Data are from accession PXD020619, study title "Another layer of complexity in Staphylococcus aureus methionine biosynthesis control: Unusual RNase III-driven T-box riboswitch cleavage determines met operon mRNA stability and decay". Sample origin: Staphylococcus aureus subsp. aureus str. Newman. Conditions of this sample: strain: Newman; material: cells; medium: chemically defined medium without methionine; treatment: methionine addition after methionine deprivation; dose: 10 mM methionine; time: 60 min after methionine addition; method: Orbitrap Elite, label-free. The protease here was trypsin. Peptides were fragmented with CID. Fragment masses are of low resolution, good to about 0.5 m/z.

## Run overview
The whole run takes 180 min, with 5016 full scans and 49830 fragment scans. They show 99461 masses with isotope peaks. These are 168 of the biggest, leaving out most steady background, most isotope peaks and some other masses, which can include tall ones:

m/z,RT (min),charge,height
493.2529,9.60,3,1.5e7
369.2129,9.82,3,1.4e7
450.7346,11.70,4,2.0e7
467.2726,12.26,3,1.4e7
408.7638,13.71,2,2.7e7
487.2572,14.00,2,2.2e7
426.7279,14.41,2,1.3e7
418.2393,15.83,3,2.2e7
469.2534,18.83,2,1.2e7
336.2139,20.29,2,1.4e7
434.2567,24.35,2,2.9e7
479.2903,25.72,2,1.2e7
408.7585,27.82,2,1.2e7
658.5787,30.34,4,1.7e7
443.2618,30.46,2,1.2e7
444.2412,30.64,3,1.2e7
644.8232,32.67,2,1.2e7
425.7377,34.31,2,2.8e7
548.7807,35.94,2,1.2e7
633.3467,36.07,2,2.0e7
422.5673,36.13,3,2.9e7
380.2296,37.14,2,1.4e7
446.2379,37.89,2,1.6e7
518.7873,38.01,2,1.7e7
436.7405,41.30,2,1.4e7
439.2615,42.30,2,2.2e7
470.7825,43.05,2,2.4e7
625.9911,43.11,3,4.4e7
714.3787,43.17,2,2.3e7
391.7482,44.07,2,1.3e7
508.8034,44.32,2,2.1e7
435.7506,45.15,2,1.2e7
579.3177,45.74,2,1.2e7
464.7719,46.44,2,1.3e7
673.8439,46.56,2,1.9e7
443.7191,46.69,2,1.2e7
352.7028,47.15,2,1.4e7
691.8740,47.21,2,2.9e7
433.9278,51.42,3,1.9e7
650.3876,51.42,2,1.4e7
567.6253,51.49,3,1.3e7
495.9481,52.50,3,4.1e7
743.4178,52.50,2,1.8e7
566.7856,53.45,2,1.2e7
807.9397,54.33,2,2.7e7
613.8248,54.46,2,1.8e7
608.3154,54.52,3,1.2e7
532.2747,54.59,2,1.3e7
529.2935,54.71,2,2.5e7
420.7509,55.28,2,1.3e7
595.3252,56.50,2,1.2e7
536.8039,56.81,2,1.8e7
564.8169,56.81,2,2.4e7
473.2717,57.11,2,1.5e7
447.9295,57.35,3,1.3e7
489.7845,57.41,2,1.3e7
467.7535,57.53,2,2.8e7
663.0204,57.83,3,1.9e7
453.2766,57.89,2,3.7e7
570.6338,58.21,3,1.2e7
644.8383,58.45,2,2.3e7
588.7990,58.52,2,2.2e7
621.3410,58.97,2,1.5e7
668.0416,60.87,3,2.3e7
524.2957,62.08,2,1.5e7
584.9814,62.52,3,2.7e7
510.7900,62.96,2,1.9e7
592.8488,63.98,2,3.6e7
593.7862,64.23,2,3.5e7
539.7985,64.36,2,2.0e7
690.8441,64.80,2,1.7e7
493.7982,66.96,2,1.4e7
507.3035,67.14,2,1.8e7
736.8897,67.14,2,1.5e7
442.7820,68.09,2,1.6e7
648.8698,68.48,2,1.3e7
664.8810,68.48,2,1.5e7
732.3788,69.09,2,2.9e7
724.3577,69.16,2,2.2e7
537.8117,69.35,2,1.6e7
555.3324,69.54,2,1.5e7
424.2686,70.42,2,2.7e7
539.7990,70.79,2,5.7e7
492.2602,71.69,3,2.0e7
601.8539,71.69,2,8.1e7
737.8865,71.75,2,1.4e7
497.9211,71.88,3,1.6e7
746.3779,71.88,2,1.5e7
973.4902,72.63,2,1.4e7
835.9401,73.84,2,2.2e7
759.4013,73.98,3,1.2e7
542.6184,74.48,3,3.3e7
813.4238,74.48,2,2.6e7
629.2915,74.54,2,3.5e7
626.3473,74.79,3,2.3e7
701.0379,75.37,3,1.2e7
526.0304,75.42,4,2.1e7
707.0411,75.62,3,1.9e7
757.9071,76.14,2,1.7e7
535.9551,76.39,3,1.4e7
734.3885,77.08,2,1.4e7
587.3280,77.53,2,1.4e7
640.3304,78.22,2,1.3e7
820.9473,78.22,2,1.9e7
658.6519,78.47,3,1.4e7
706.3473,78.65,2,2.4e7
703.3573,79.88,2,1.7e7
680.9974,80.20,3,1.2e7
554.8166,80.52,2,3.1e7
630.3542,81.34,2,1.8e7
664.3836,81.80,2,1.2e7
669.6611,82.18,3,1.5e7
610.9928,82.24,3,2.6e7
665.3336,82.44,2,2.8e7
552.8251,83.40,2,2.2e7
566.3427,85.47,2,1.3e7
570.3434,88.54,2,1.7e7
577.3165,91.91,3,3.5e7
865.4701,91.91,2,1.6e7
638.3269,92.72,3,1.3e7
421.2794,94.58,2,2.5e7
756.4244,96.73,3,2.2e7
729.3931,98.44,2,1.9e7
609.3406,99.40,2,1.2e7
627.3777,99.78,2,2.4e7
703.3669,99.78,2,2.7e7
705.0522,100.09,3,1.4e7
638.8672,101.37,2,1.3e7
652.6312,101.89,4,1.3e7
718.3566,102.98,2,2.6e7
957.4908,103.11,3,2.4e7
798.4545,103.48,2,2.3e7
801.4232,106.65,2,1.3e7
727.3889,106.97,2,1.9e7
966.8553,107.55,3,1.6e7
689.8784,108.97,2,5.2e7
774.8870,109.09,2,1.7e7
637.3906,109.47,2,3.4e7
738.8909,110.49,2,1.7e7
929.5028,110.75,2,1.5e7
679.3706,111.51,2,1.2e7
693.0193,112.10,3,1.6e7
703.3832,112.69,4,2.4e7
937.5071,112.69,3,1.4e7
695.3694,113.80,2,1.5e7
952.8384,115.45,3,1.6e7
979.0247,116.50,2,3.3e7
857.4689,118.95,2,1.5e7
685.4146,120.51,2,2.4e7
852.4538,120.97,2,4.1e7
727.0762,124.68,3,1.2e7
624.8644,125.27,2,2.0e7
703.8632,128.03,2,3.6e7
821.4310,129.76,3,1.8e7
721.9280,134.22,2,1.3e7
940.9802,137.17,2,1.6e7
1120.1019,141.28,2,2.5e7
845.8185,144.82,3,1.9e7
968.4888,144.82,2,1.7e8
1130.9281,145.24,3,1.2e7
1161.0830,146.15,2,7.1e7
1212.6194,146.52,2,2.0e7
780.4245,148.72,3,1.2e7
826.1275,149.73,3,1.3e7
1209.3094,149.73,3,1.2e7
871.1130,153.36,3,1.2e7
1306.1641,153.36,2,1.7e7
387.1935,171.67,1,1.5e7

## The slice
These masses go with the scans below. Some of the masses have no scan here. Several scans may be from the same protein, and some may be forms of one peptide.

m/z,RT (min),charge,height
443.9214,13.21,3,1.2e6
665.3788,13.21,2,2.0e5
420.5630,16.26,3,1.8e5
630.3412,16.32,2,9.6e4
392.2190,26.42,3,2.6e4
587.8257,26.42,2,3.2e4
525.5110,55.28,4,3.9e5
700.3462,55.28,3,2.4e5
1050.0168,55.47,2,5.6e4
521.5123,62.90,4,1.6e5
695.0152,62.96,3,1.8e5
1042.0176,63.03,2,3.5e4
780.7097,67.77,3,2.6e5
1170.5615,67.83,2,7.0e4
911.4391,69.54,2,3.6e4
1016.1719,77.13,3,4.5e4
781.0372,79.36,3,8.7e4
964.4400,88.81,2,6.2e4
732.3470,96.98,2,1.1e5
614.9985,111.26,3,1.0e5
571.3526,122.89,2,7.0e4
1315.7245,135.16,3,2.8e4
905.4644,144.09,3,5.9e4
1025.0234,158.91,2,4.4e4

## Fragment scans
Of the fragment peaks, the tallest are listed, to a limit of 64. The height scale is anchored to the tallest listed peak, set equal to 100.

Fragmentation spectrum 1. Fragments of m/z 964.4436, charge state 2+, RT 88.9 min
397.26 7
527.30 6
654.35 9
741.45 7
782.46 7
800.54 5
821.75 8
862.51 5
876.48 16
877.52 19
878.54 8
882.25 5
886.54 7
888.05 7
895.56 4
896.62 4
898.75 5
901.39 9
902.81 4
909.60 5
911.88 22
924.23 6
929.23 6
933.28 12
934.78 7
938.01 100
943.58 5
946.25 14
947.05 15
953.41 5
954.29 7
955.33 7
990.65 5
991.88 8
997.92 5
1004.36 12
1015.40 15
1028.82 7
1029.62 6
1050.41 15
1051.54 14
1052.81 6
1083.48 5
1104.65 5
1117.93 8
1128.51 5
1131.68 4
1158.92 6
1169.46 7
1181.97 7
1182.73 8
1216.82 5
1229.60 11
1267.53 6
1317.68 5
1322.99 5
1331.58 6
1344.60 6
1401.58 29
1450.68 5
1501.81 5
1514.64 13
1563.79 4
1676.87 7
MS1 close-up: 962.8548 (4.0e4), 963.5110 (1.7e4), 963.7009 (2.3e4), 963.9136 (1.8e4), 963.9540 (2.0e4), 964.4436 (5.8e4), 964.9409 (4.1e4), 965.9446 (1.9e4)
Top candidate: N[+0.9840]GLQLGDTLNC[+57.0215]SGAESYK
Est. probability: 0.95
Protein: Catabolite control protein A (ccpA, P67655)
What each peak is:
b5: 527.30
y6: 654.35
y7: 741.45
b8-H2O: 782.46
b9-H2O: 895.56
y8: 901.39
y9: 1015.40
y10: 1128.51
b11-H2O: 1169.46
y11: 1229.60
b13: 1331.58
y12: 1344.60
y13: 1401.58
y14: 1514.64

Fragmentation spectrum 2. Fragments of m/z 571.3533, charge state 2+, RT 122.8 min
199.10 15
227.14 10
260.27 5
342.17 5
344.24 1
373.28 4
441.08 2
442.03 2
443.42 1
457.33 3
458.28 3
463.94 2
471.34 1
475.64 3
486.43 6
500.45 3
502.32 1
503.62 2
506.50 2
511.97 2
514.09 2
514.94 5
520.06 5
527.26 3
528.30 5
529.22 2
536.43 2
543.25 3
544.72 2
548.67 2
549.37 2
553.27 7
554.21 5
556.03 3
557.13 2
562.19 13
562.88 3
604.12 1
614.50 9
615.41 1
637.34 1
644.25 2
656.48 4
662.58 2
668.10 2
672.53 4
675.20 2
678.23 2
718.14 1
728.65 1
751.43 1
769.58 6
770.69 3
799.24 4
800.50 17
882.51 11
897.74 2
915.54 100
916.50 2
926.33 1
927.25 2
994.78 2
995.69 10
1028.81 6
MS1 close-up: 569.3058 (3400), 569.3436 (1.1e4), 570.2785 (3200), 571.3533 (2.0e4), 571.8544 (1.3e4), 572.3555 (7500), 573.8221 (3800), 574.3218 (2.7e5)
Top candidate: LLDWQLLIK
Est. probability: 0.99
Protein: Uncharacterized protein (NWMN_0024, A0A0H3K660)
What each peak is:
a2: 199.10
b2: 227.14
y2: 260.27
b3: 342.17
y3: 373.28
y7^2: 458.28
y4: 486.43
y8^2: 514.94
b4: 528.30
b4 M+1: 529.22
precursor-H2O^2: 562.19
y5: 614.50
y5 M+1: 615.41
b5: 656.48
b6: 769.58
b6 M+1: 770.69
y6: 800.50
b7: 882.51
y7: 915.54
y7 M+1: 916.50
b8: 995.69

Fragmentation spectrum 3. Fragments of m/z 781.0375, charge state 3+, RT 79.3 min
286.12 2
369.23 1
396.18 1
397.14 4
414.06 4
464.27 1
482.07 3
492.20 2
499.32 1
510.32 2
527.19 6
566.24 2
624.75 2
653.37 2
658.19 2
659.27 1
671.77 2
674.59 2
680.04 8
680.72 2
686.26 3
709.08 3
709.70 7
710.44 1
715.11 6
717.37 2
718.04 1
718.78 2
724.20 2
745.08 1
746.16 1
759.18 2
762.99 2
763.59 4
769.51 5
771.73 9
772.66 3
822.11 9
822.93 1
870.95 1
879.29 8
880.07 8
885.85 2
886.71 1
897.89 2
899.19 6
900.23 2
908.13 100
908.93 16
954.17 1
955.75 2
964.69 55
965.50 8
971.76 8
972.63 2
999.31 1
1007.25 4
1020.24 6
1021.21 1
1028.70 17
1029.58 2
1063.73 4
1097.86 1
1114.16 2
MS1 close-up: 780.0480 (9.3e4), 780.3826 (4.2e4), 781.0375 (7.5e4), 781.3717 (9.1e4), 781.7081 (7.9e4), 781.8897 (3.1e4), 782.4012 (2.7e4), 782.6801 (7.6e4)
Top candidate: N[+0.9840]GLQLGDTLNC[+57.0215]SGAESYKEGVK
Est. probability: 0.90
Protein: Catabolite control protein A (ccpA, P67655)
What each peak is:
b4-NH3: 397.14
b5-NH3: 510.32
b5: 527.19
y13^2: 715.11
y14^2: 771.73
y15^2: 822.11
y17^2: 908.13
y18^2: 964.69
y19^2: 1028.70

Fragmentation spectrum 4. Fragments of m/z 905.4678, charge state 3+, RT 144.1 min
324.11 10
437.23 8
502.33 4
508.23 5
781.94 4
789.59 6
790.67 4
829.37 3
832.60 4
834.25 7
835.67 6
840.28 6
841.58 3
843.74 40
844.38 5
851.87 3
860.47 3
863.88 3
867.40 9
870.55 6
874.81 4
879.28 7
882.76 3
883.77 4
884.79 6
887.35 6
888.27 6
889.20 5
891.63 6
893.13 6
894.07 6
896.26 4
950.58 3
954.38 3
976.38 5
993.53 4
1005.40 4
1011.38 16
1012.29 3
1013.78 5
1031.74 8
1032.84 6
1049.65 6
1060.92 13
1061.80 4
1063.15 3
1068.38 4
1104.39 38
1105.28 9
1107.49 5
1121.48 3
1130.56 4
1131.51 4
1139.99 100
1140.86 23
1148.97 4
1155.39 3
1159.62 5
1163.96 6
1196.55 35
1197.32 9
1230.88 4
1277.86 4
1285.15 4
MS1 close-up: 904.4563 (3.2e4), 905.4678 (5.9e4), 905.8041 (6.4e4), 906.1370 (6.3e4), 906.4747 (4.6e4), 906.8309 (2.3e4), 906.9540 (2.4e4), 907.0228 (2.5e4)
Top candidate: DAHIASVNIDFTEAAKEITGELIEK
Est. probability: 0.99
Protein: Catabolite control protein A (ccpA, P67655)
What each peak is:
b3: 324.11
b4: 437.23
y4: 502.33
b5: 508.23
y7: 789.59
y7 M+1: 790.67
y23^3: 843.74
y24^3: 867.40
y18^2: 1011.38
y9: 1031.74
y9 M+1: 1032.84
y19^2: 1060.92
y20^2: 1104.39
y21^2: 1139.99
y10: 1159.62
y22^2: 1196.55
y11: 1230.88

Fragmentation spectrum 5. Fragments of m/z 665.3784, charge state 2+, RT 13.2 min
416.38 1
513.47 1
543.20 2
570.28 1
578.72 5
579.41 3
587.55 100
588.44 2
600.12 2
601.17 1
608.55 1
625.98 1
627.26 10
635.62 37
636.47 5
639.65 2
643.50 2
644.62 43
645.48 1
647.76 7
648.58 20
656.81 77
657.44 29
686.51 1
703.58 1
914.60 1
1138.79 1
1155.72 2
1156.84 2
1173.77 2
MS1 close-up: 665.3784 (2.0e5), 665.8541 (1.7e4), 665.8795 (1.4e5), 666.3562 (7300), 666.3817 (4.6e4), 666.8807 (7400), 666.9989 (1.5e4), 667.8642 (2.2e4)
Top candidate: RLNYRPNAVAR
Est. probability: 0.99
Protein: Catabolite control protein A (ccpA, P67655)
What each peak is:
y4: 416.38
y10^2: 587.55
y6: 627.26
precursor-H2O^2: 656.81
b7: 914.60

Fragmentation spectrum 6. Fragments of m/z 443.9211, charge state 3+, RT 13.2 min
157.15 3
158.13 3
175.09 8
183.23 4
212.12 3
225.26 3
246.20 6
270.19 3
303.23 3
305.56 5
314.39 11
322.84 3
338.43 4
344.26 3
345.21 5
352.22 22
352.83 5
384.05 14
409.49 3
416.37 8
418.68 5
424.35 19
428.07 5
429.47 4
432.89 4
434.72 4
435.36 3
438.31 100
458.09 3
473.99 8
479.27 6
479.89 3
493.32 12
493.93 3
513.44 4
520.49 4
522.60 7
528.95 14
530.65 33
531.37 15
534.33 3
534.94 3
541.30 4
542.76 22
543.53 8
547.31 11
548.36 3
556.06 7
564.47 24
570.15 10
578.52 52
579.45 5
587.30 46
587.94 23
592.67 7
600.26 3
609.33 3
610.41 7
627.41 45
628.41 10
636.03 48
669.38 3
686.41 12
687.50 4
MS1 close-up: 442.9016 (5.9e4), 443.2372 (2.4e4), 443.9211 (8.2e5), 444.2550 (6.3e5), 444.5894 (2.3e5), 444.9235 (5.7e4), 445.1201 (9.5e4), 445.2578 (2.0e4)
Same neutral mass as scan 5, in a different charge state and at about the same time. Shared peaks include that scan's y4, y6 and y10^2.
Top candidate: RLNYRPNAVAR
Est. probability: 0.99
Protein: Catabolite control protein A (ccpA, P67655)
What each peak is:
y1: 175.09
y2: 246.20
b2: 270.19
y6^2: 314.39
y3: 345.21
b5^2: 352.22
y4: 416.37
precursor-H2O^3: 438.31
b8^2: 493.32
y9^2: 530.65
b9^2: 542.76
b4: 547.31
b4 M+1: 548.36
b10^2: 578.52
y10^2: 587.30
y6: 627.41
y6 M+1: 628.41

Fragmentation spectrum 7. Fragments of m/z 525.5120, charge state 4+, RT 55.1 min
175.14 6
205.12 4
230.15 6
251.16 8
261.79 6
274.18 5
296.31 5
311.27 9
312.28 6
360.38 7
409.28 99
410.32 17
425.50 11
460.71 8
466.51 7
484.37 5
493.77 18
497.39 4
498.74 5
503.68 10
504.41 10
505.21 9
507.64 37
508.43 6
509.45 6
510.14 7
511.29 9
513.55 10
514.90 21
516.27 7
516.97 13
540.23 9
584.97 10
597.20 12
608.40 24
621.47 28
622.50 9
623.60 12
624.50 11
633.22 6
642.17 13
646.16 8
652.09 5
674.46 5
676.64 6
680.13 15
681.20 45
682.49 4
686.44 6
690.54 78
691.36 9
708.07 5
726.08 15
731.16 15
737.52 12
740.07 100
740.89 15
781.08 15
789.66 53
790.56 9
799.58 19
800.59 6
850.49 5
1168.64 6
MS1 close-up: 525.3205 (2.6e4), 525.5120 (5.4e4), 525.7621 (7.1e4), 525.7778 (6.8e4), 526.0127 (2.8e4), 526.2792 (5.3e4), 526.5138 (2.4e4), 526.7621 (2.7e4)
Top candidate: YM[+15.9949]NDEKIEEPNVVLPHR
Est. probability: 0.99
Protein: Catabolite control protein A (ccpA, P67655)
What each peak is:
y1: 175.14
y3^2: 205.12
y4^2: 261.79
y3: 409.28
y3 M+1: 410.32
y8^2: 466.51
y4-H2O: 504.41
b8-H2O^2: 511.29
b4: 540.23
b9^2: 584.97
y15^3: 597.20
y5: 621.47
y5 M+1: 622.50
b10^2: 633.22
y16^3: 646.16
b11-H2O^2: 681.20
b11^2: 690.54
b12-H2O^2: 731.16
b12^2: 740.07
b13^2: 789.66
b9: 1168.64

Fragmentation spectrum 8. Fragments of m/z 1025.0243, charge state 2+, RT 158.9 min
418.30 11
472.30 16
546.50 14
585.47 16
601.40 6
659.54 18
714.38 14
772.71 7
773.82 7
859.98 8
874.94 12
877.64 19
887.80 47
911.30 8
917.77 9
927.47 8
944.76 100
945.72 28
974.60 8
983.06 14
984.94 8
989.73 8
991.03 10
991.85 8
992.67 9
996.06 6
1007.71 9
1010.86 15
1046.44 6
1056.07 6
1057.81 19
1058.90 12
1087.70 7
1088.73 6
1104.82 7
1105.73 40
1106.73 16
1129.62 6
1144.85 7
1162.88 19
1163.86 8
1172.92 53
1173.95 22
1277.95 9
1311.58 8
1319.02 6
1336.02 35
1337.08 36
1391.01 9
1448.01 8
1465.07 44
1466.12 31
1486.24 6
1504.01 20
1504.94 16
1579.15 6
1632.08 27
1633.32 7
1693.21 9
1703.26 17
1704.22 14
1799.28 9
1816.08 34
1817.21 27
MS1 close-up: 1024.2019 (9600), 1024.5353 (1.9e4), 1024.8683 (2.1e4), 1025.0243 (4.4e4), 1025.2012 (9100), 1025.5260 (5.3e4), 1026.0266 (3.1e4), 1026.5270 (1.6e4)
Top candidate: DLQDIEYDLGDLLQAISK
Est. probability: 0.99
Protein: tRNA-2-methylthio-N(6)-dimethylallyladenosine synthase (miaB, A6QGJ1)
What each peak is:
y4: 418.30
b4: 472.30
y5: 546.50
b5: 585.47
y6: 659.54
b6: 714.38
y7: 772.71
b7: 877.64
y8: 887.80
y16^2: 911.30
y9: 944.76
y9 M+1: 945.72
b8-H2O: 974.60
b8: 992.67
y10: 1057.81
y10 M+1: 1058.90
b9-H2O: 1087.70
b9: 1105.73
b9 M+1: 1106.73
b10-H2O: 1144.85
b10: 1162.88
b10 M+1: 1163.86
y11: 1172.92
y11 M+1: 1173.95
b11: 1277.95
y12-NH3: 1319.02
y12: 1336.02
y12 M+1: 1337.08
b12: 1391.01
y13-NH3: 1448.01
y13: 1465.07
y13 M+1: 1466.12
b13: 1504.01
b13 M+1: 1504.94
b14: 1632.08
y15: 1693.21
b15: 1703.26
b15 M+1: 1704.22
b16: 1816.08
b16 M+1: 1817.21

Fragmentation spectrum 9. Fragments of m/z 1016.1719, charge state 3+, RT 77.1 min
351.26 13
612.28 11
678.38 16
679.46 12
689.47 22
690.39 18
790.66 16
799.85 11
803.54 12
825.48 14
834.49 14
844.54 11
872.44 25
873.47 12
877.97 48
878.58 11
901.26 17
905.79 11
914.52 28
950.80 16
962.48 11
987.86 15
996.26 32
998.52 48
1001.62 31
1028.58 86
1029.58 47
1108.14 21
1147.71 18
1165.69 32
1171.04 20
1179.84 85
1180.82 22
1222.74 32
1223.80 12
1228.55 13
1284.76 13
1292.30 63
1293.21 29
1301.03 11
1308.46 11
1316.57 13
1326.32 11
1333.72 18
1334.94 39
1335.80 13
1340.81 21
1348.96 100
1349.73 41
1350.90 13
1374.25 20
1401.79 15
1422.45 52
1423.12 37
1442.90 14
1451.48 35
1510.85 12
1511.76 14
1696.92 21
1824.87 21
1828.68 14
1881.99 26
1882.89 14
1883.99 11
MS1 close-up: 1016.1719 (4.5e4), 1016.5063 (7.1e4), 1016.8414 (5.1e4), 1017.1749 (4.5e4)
Top candidate: NSVDYVRPSESYISVQGHPQNPQIFGK
Est. probability: 0.99
Protein: Uncharacterized protein (NWMN_0024, A0A0H3K660)
What each peak is:
y3: 351.26
b6: 678.38
y6: 689.47
b14-H2O^2 or y21^3: 790.66
b14^2: 799.85
y7: 803.54
y15^2: 825.48
b7: 834.49
y23^3: 877.97
b8-NH3 or y8-NH3: 914.52
y17^2: 950.80
y9: 1028.58
y9 M+1: 1029.58
y10-H2O or b10: 1147.71
y10: 1165.69
b21^2: 1179.84
y11: 1222.74
y11 M+1: 1223.80
b22^2: 1228.55
b23^2: 1292.30
y23^2: 1316.57
y12-NH3: 1333.72
b24^2: 1348.96
b25^2: 1422.45
y25^2: 1423.12
b13: 1510.85
b13 M+1: 1511.76
b15: 1696.92
b16: 1824.87
b17: 1881.99
b17 M+1: 1882.89

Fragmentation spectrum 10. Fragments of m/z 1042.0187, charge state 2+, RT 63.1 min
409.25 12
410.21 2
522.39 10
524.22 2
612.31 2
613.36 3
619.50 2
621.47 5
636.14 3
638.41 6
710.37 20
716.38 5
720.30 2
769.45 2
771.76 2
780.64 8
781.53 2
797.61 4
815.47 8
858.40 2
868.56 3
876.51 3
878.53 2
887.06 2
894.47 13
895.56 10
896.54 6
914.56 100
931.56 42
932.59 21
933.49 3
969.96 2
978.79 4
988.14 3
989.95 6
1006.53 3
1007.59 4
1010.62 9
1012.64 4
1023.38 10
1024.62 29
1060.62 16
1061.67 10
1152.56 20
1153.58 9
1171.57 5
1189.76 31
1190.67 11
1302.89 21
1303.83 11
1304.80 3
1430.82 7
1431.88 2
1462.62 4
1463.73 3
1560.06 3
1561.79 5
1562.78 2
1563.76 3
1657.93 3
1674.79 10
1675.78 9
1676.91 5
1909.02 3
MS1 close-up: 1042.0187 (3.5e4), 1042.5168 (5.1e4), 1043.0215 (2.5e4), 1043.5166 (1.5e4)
Relative to scan 7, this peptide measures about 16.00 Da lighter. The peaks in common include that scan's y5. Moved by the same mass: that scan's b4 to 524.22, b9 to 1152.56.
Top candidate: YMNDEKIEEPNVVLPHR
Est. probability: 0.99
Protein: Catabolite control protein A (ccpA, P67655)
What each peak is:
y3 or b3: 409.25
y4: 522.39
b4: 524.22
y5: 621.47
b5-NH3: 636.14
y13^2: 780.64
b7-H2O: 876.51
b7: 894.47
y8-NH3: 914.56
y8: 931.56
y8 M+1: 932.59
b8-NH3: 1006.53
b8: 1023.38
y9: 1060.62
y9 M+1: 1061.67
b9: 1152.56
b9 M+1: 1153.58
y10-H2O: 1171.57
y10: 1189.76
y10 M+1: 1190.67
y11: 1302.89
y11 M+1: 1303.83
y12: 1430.82
y12 M+1: 1431.88
b12: 1462.62
b12 M+1: 1463.73
b13: 1561.79
b13 M+1: 1562.78
b14: 1674.79
b14 M+1: 1675.78
b16: 1909.02

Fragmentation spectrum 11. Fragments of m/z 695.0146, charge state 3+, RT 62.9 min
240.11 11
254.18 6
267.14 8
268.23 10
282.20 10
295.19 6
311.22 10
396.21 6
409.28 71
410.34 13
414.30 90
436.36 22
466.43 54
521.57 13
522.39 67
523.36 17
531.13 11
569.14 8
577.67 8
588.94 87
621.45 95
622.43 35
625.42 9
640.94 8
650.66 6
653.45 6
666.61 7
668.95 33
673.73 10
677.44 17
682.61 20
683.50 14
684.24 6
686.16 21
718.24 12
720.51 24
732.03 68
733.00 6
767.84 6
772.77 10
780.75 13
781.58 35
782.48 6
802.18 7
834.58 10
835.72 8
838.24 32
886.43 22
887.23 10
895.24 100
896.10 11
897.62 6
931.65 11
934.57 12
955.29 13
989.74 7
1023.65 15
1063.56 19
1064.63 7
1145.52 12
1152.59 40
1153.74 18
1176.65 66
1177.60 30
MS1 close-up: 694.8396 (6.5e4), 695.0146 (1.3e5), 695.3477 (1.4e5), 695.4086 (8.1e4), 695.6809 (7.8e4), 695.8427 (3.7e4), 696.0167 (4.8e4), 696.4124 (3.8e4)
The same neutral mass as scan 10, at another charge and at about the same time. The peaks in common include scan 10's b8, b9, y4, y5, y8 and y13^2.
Top candidate: YMNDEKIEEPNVVLPHR
Est. probability: 0.99
Protein: Catabolite control protein A (ccpA, P67655)
What each peak is:
a2: 267.14
b2: 295.19
y5^2 or y8^3: 311.22
y3 or b3: 409.28
y8^2: 466.43
y4: 522.39
y4 M+1: 523.36
y9^2: 531.13
y5: 621.45
y5 M+1: 622.43
b10^2: 625.42
y16^3: 640.94
b5: 653.45
b11^2: 682.61
y6: 720.51
b12^2: 732.03
y13^2: 780.75
b13^2: 781.58
y7: 834.58
y14^2 or b14^2: 838.24
y15^2: 895.24
y8: 931.65
b16^2: 955.29
b8: 1023.65
b9: 1152.59
b9 M+1: 1153.74

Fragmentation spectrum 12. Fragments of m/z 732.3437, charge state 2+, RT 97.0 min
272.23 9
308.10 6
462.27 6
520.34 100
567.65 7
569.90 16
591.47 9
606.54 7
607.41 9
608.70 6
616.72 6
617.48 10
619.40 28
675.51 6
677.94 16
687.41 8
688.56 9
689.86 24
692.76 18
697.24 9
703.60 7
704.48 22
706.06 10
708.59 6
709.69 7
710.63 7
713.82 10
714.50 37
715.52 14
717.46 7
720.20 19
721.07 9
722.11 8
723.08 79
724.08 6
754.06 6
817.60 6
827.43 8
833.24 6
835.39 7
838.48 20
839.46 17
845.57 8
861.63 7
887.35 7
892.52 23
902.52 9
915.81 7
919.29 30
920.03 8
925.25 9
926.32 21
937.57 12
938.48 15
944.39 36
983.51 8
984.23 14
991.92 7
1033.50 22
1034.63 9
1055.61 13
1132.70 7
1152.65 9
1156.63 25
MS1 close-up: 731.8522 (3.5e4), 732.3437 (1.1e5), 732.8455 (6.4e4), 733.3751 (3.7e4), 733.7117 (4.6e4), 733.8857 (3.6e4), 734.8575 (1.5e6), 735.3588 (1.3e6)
Top candidate: FC[+57.0215]TYC[+57.0215]IVPFTR
Est. probability: 0.99
Protein: tRNA-2-methylthio-N(6)-dimethylallyladenosine synthase (miaB, A6QGJ1)
What each peak is:
b2: 308.10
y4: 520.34
y5: 619.40
y6-H2O: 714.50
y6-H2O M+1: 715.52
precursor-H2O^2: 723.08
b6-H2O: 827.43
y7: 892.52
b7: 944.39
y8: 1055.61
y9: 1156.63

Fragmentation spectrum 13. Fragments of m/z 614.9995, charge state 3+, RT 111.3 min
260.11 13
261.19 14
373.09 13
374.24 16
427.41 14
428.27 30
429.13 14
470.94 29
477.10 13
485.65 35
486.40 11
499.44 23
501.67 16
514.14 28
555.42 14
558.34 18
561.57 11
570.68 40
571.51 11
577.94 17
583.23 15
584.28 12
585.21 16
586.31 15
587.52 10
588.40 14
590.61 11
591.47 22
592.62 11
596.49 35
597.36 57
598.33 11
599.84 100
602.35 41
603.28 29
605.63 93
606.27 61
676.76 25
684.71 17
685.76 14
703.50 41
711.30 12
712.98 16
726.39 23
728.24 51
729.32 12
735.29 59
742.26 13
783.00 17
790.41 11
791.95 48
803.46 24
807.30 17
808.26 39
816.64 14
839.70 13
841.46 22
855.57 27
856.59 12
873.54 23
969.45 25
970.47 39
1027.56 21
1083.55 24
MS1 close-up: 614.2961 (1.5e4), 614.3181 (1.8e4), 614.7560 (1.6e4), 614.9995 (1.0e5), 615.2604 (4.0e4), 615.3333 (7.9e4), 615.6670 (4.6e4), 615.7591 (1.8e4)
Top candidate: [+57.0215]-KAQEDVLEGLTEVLNK
Est. probability: 0.40
Also possible: KAQED[+57.0215]VLEGLTEVLNK (0.10); K[+57.0215]AQEDVLEGLTEVLNK (0.10)
Positional isomers that this scan does not fully resolve.
Protein: Catabolite control protein A (ccpA, P67655), if the peptide is right
What each peak is, assuming the first:
y2: 261.19
y3: 374.24
b8^2: 485.65
y9^2: 501.67
b4 or b9^2: 514.14
y10^2: 558.34
b10^2: 570.68
y5: 602.35
y6: 703.50
b6-NH3: 711.30
b6: 728.24
b6 M+1: 729.32
b13^2: 735.29
b14^2: 791.95
y7: 816.64
b7: 841.46
y8: 873.54
b8: 970.47
b9: 1027.56

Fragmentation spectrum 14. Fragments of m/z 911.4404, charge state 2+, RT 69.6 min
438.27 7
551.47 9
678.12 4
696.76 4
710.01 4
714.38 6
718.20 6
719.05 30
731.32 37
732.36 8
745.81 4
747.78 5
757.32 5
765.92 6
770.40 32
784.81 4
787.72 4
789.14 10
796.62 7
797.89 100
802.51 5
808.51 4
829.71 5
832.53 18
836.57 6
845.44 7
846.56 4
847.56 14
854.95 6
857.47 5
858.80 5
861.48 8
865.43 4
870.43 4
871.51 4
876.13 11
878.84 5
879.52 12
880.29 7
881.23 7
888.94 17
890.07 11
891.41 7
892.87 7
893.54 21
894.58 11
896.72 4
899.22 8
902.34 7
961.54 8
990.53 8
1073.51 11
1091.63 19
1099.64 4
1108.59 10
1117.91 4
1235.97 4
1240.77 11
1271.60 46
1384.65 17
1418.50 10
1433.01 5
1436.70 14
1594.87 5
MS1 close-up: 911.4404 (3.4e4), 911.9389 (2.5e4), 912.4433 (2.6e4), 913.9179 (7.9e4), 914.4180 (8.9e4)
Top candidate: INPIIYM[+15.9949]ETPTEDRN
Est. probability: 0.99
Protein: Uncharacterized protein (NWMN_0024, A0A0H3K660)
What each peak is:
b4: 438.27
b5: 551.47
y6: 731.32
y6 M+1: 732.36
y13-H2O^2: 789.14
y13^2: 797.89
y7: 832.53
y14^2: 854.95
b7: 861.48
y8: 961.54
b8: 990.53
b9-H2O: 1073.51
b9: 1091.63
y9: 1108.59
y10: 1271.60
y11: 1384.65
y13: 1594.87

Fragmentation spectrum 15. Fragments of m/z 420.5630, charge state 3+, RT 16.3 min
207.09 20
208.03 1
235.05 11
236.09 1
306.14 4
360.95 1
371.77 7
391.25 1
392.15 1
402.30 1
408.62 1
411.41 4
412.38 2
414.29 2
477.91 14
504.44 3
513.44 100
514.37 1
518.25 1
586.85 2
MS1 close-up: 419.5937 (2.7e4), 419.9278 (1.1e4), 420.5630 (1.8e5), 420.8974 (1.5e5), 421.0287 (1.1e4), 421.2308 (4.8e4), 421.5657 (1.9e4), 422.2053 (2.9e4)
Top candidate: SFALVGGEHSKK
Est. probability: 0.90
Protein: Catabolite control protein A (ccpA, P67655)
What each peak is:
a2: 207.09
b2: 235.05
b3: 306.14
y7^2: 371.77
y9^2: 477.91
y10-H2O^2: 504.44
y10^2: 513.44
y11^2: 586.85

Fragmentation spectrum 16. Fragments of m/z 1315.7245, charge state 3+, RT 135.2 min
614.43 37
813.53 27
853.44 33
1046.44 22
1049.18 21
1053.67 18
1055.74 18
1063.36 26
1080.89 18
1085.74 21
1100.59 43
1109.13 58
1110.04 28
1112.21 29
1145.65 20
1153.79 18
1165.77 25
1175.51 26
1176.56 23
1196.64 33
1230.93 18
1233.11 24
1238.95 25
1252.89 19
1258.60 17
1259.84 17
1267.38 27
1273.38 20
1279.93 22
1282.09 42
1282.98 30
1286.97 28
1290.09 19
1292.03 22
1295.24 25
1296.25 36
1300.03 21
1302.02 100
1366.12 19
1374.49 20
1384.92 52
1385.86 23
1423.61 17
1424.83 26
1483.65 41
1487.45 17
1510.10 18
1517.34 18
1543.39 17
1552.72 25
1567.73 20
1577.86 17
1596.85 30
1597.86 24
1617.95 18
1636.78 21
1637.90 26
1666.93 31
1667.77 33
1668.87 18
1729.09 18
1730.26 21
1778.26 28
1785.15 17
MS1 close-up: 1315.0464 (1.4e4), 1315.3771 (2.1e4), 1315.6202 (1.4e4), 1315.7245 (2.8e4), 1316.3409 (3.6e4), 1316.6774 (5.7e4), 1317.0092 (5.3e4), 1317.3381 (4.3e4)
Top candidate: unassigned

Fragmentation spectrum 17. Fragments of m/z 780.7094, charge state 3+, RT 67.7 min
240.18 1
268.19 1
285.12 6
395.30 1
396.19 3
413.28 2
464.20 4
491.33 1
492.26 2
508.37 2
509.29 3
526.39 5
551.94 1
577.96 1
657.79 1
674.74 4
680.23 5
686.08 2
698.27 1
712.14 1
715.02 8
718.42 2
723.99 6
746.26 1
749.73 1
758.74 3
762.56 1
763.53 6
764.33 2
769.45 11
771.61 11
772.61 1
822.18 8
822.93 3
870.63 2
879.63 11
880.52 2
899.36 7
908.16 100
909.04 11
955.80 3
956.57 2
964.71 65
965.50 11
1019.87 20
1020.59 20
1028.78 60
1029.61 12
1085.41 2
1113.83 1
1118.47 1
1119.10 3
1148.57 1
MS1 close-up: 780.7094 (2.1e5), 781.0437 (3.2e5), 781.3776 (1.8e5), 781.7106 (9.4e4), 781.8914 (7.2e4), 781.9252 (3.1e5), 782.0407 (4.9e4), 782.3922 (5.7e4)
Against scan 3, the neutral mass is about 0.98 Da lighter. Shared peaks include scan 3's y13^2, y14^2, y15^2, y17^2, y18^2 and y19^2.
Top candidate: NGLQLGDTLNC[+57.0215]SGAESYKEGVK
Est. probability: 0.99
Protein: Catabolite control protein A (ccpA, P67655)
What each peak is:
b3: 285.12
b4-NH3: 396.19
b4: 413.28
b5-NH3: 509.29
b5: 526.39
y19^3: 686.08
y13^2: 715.02
y20^3: 723.99
y14^2: 771.61
y15^2: 822.18
y16^2: 879.63
y17^2: 908.16
y18^2: 964.71
b19^2 or y19-H2O^2: 1019.87
y19^2: 1028.78
y20^2: 1085.41

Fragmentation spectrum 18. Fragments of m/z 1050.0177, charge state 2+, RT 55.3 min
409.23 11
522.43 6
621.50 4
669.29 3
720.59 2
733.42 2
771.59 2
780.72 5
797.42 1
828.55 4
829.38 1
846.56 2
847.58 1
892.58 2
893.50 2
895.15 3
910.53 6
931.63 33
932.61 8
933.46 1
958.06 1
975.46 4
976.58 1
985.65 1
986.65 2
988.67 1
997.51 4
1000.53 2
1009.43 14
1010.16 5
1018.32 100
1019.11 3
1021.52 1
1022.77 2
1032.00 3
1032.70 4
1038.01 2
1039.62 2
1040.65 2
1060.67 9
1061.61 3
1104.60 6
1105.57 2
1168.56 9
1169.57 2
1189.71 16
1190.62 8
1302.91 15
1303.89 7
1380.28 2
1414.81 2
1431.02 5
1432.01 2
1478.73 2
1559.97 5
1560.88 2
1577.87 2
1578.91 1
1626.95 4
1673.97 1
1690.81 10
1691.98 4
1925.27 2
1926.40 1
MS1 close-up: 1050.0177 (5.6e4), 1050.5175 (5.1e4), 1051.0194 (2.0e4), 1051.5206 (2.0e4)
Same neutral mass as scan 7, at another charge and at about the same time. Recurring here: scan 7's b9, y3 and y5.
Top candidate: YM[+15.9949]NDEKIEEPNVVLPHR
Est. probability: 0.99
Protein: Catabolite control protein A (ccpA, P67655)
What each peak is:
y3: 409.23
y4: 522.43
y5: 621.50
b5: 669.29
y6: 720.59
y13^2: 780.72
b6: 797.42
b7-H2O: 892.58
y15^2: 895.15
b7: 910.53
y8: 931.63
y8 M+1: 932.61
b8-H2O: 1021.52
b8: 1039.62
y9: 1060.67
y9 M+1: 1061.61
b9: 1168.56
b9 M+1: 1169.57
y10: 1189.71
y10 M+1: 1190.62
y11: 1302.91
y11 M+1: 1303.89
y12: 1431.02
y12 M+1: 1432.01
b12: 1478.73
y13: 1559.97
b13: 1577.87
b13 M+1: 1578.91
b14: 1690.81
b14 M+1: 1691.98

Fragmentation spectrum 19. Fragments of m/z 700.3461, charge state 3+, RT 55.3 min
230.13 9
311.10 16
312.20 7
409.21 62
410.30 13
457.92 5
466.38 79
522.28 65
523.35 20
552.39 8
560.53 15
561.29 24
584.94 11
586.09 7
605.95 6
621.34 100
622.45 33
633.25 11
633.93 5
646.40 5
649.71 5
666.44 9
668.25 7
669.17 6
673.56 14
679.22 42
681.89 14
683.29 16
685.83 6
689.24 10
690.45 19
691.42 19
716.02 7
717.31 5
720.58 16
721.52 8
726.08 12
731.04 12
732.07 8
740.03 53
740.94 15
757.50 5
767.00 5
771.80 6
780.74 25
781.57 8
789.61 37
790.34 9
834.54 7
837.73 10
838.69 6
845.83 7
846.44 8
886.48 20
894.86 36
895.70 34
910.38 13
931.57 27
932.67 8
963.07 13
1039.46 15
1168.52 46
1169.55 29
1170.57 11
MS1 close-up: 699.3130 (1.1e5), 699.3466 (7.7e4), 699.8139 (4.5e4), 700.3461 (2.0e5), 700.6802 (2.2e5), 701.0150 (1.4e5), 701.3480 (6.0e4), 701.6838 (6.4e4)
The same neutral mass as scan 7, at another charge and at about the same time. Recurring here: that scan's b9^2, b10^2, b11^2, b12^2, b13^2, y3, y5 and y8^2.
Top candidate: YM[+15.9949]NDEKIEEPNVVLPHR
Est. probability: 0.99
Protein: Catabolite control protein A (ccpA, P67655)
What each peak is:
b2: 311.10
y3: 409.21
y3 M+1: 410.30
y8^2: 466.38
y4: 522.28
y4 M+1: 523.35
b9^2: 584.94
y5: 621.34
y5 M+1: 622.45
b10^2: 633.25
b11^2: 690.45
y12^2: 716.02
y6: 720.58
y6 M+1: 721.52
b12-H2O^2: 731.04
b12^2: 740.03
b13^2: 789.61
y7: 834.54
b14^2: 845.83
y15^2 or b15^2: 894.86
b7: 910.38
y8: 931.57
y8 M+1: 932.67
b16^2: 963.07
b8: 1039.46
b9: 1168.52
b9 M+1: 1169.55

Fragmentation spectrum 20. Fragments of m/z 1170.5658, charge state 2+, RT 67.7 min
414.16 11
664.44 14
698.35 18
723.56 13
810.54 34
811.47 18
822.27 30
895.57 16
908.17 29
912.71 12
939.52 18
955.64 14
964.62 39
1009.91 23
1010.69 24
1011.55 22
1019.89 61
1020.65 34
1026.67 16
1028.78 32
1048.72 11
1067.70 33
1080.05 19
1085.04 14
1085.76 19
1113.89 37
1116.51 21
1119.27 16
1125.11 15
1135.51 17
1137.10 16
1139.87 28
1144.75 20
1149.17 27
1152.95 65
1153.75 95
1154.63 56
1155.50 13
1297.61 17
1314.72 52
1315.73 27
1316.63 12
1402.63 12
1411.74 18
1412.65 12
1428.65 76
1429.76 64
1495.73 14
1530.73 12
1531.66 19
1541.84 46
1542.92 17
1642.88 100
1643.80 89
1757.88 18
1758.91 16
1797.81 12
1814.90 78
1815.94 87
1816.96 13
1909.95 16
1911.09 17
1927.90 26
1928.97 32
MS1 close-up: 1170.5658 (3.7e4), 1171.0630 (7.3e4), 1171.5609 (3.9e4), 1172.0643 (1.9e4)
The same neutral mass as scan 17, in a different charge state and at about the same time. Recurring here: scan 17's y15^2, y17^2, y18^2, y19^2 and y20^2.
Top candidate: NGLQLGDTLNC[+57.0215]SGAESYKEGVK
Est. probability: 0.99
Protein: Catabolite control protein A (ccpA, P67655)
What each peak is:
b7: 698.35
y6: 723.56
y7: 810.54
y7 M+1: 811.47
y15^2: 822.27
b9-NH3: 895.57
y17^2: 908.17
b9: 912.71
y8: 939.52
y18^2: 964.62
y9: 1010.69
b10: 1026.67
y19^2: 1028.78
y10: 1067.70
y20^2: 1085.04
y21^2: 1113.89
y11: 1154.63
y11 M+1: 1155.50
y12-NH3: 1297.61
y12: 1314.72
y12 M+1: 1315.73
y13-NH3: 1411.74
y13-NH3 M+1: 1412.65
y13: 1428.65
y13 M+1: 1429.76
b15: 1530.73
y14: 1541.84
y14 M+1: 1542.92
y15: 1642.88
y15 M+1: 1643.80
y16: 1757.88
y16 M+1: 1758.91
y17-NH3: 1797.81
y17: 1814.90
y17 M+1: 1815.94
y18-H2O: 1909.95
y18-H2O M+1: 1911.09
y18: 1927.90
y18 M+1: 1928.97

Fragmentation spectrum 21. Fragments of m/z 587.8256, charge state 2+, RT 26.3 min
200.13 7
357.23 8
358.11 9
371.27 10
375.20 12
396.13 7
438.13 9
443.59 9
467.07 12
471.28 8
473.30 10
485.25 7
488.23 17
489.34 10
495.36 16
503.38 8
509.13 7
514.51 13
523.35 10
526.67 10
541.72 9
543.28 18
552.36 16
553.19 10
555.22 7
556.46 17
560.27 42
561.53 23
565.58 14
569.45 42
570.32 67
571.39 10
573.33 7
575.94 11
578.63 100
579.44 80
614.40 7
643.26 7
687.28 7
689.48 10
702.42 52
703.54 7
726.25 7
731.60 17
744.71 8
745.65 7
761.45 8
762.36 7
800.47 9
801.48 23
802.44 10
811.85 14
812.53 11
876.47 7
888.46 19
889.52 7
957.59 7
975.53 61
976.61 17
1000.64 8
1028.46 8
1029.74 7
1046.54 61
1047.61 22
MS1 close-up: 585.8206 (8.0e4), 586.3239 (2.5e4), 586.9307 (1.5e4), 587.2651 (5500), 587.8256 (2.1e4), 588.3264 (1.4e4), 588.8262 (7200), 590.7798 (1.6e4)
Top candidate: KASSVDVLAER
Est. probability: 0.99
Protein: tRNA-2-methylthio-N(6)-dimethylallyladenosine synthase (miaB, A6QGJ1)
What each peak is:
b2: 200.13
b4-NH3 or y3-H2O: 357.23
y3: 375.20
y4-NH3: 471.28
b5: 473.30
y4 or y9^2: 488.23
b6-H2O or y5-NH3: 570.32
precursor-H2O^2: 578.63
b7: 687.28
y6: 702.42
y6 M+1: 703.54
b8: 800.47
y7: 801.48
y7 M+1: 802.44
y8: 888.46
y8 M+1: 889.52
y9-H2O: 957.59
y9: 975.53
y9 M+1: 976.61
b10: 1000.64
y10: 1046.54
y10 M+1: 1047.61

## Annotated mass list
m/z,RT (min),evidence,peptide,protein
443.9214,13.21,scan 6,RLNYRPNAVAR,ccpA
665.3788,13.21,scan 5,RLNYRPNAVAR,ccpA
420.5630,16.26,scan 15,SFALVGGEHSKK,ccpA
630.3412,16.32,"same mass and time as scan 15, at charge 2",SFALVGGEHSKK,ccpA
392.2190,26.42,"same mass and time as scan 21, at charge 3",KASSVDVLAER,miaB
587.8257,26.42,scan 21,KASSVDVLAER,miaB
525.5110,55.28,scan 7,YM[+15.9949]NDEKIEEPNVVLPHR,ccpA
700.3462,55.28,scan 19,YM[+15.9949]NDEKIEEPNVVLPHR,ccpA
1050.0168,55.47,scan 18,YM[+15.9949]NDEKIEEPNVVLPHR,ccpA
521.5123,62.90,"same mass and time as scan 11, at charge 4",YMNDEKIEEPNVVLPHR,ccpA
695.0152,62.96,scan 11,YMNDEKIEEPNVVLPHR,ccpA
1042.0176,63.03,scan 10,YMNDEKIEEPNVVLPHR,ccpA
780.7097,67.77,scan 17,NGLQLGDTLNC[+57.0215]SGAESYKEGVK,ccpA
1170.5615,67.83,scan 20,NGLQLGDTLNC[+57.0215]SGAESYKEGVK,ccpA
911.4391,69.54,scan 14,INPIIYM[+15.9949]ETPTEDRN,Uncharacterized protein (A0A0H3K660)
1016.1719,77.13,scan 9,NSVDYVRPSESYISVQGHPQNPQIFGK,Uncharacterized protein (A0A0H3K660)
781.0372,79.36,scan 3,N[+0.9840]GLQLGDTLNC[+57.0215]SGAESYKEGVK,ccpA
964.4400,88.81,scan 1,N[+0.9840]GLQLGDTLNC[+57.0215]SGAESYK,ccpA
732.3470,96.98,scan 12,FC[+57.0215]TYC[+57.0215]IVPFTR,miaB
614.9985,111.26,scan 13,[+57.0215]-KAQEDVLEGLTEVLNK (only a guess),"ccpA, if the peptide is right"
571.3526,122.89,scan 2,LLDWQLLIK,Uncharacterized protein (A0A0H3K660)
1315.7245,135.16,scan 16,unknown,-
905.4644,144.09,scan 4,DAHIASVNIDFTEAAKEITGELIEK,ccpA
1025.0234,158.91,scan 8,DLQDIEYDLGDLLQAISK,miaB

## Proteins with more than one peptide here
- Scans 1, 3, 4, 5, 6, 7, 10, 11, 15, 17, 18, 19 and 20: 6 peptides of Catabolite control protein A (ccpA, P67655). These scans cover residues 43-53, 151-175, 179-190, 206-227 and 305-321 of its 329 residues. Scan 13 may belong here too.
- Scans 2, 9 and 14: 3 peptides of Uncharacterized protein (NWMN_0024, A0A0H3K660). These scans cover residues 61-69, 161-187 and 567-581 of its 581 residues.
- Scans 8, 12 and 21: 3 peptides of tRNA-2-methylthio-N(6)-dimethylallyladenosine synthase (miaB, A6QGJ1). These scans cover residues 7-17, 226-236 and 275-292 of its 514 residues.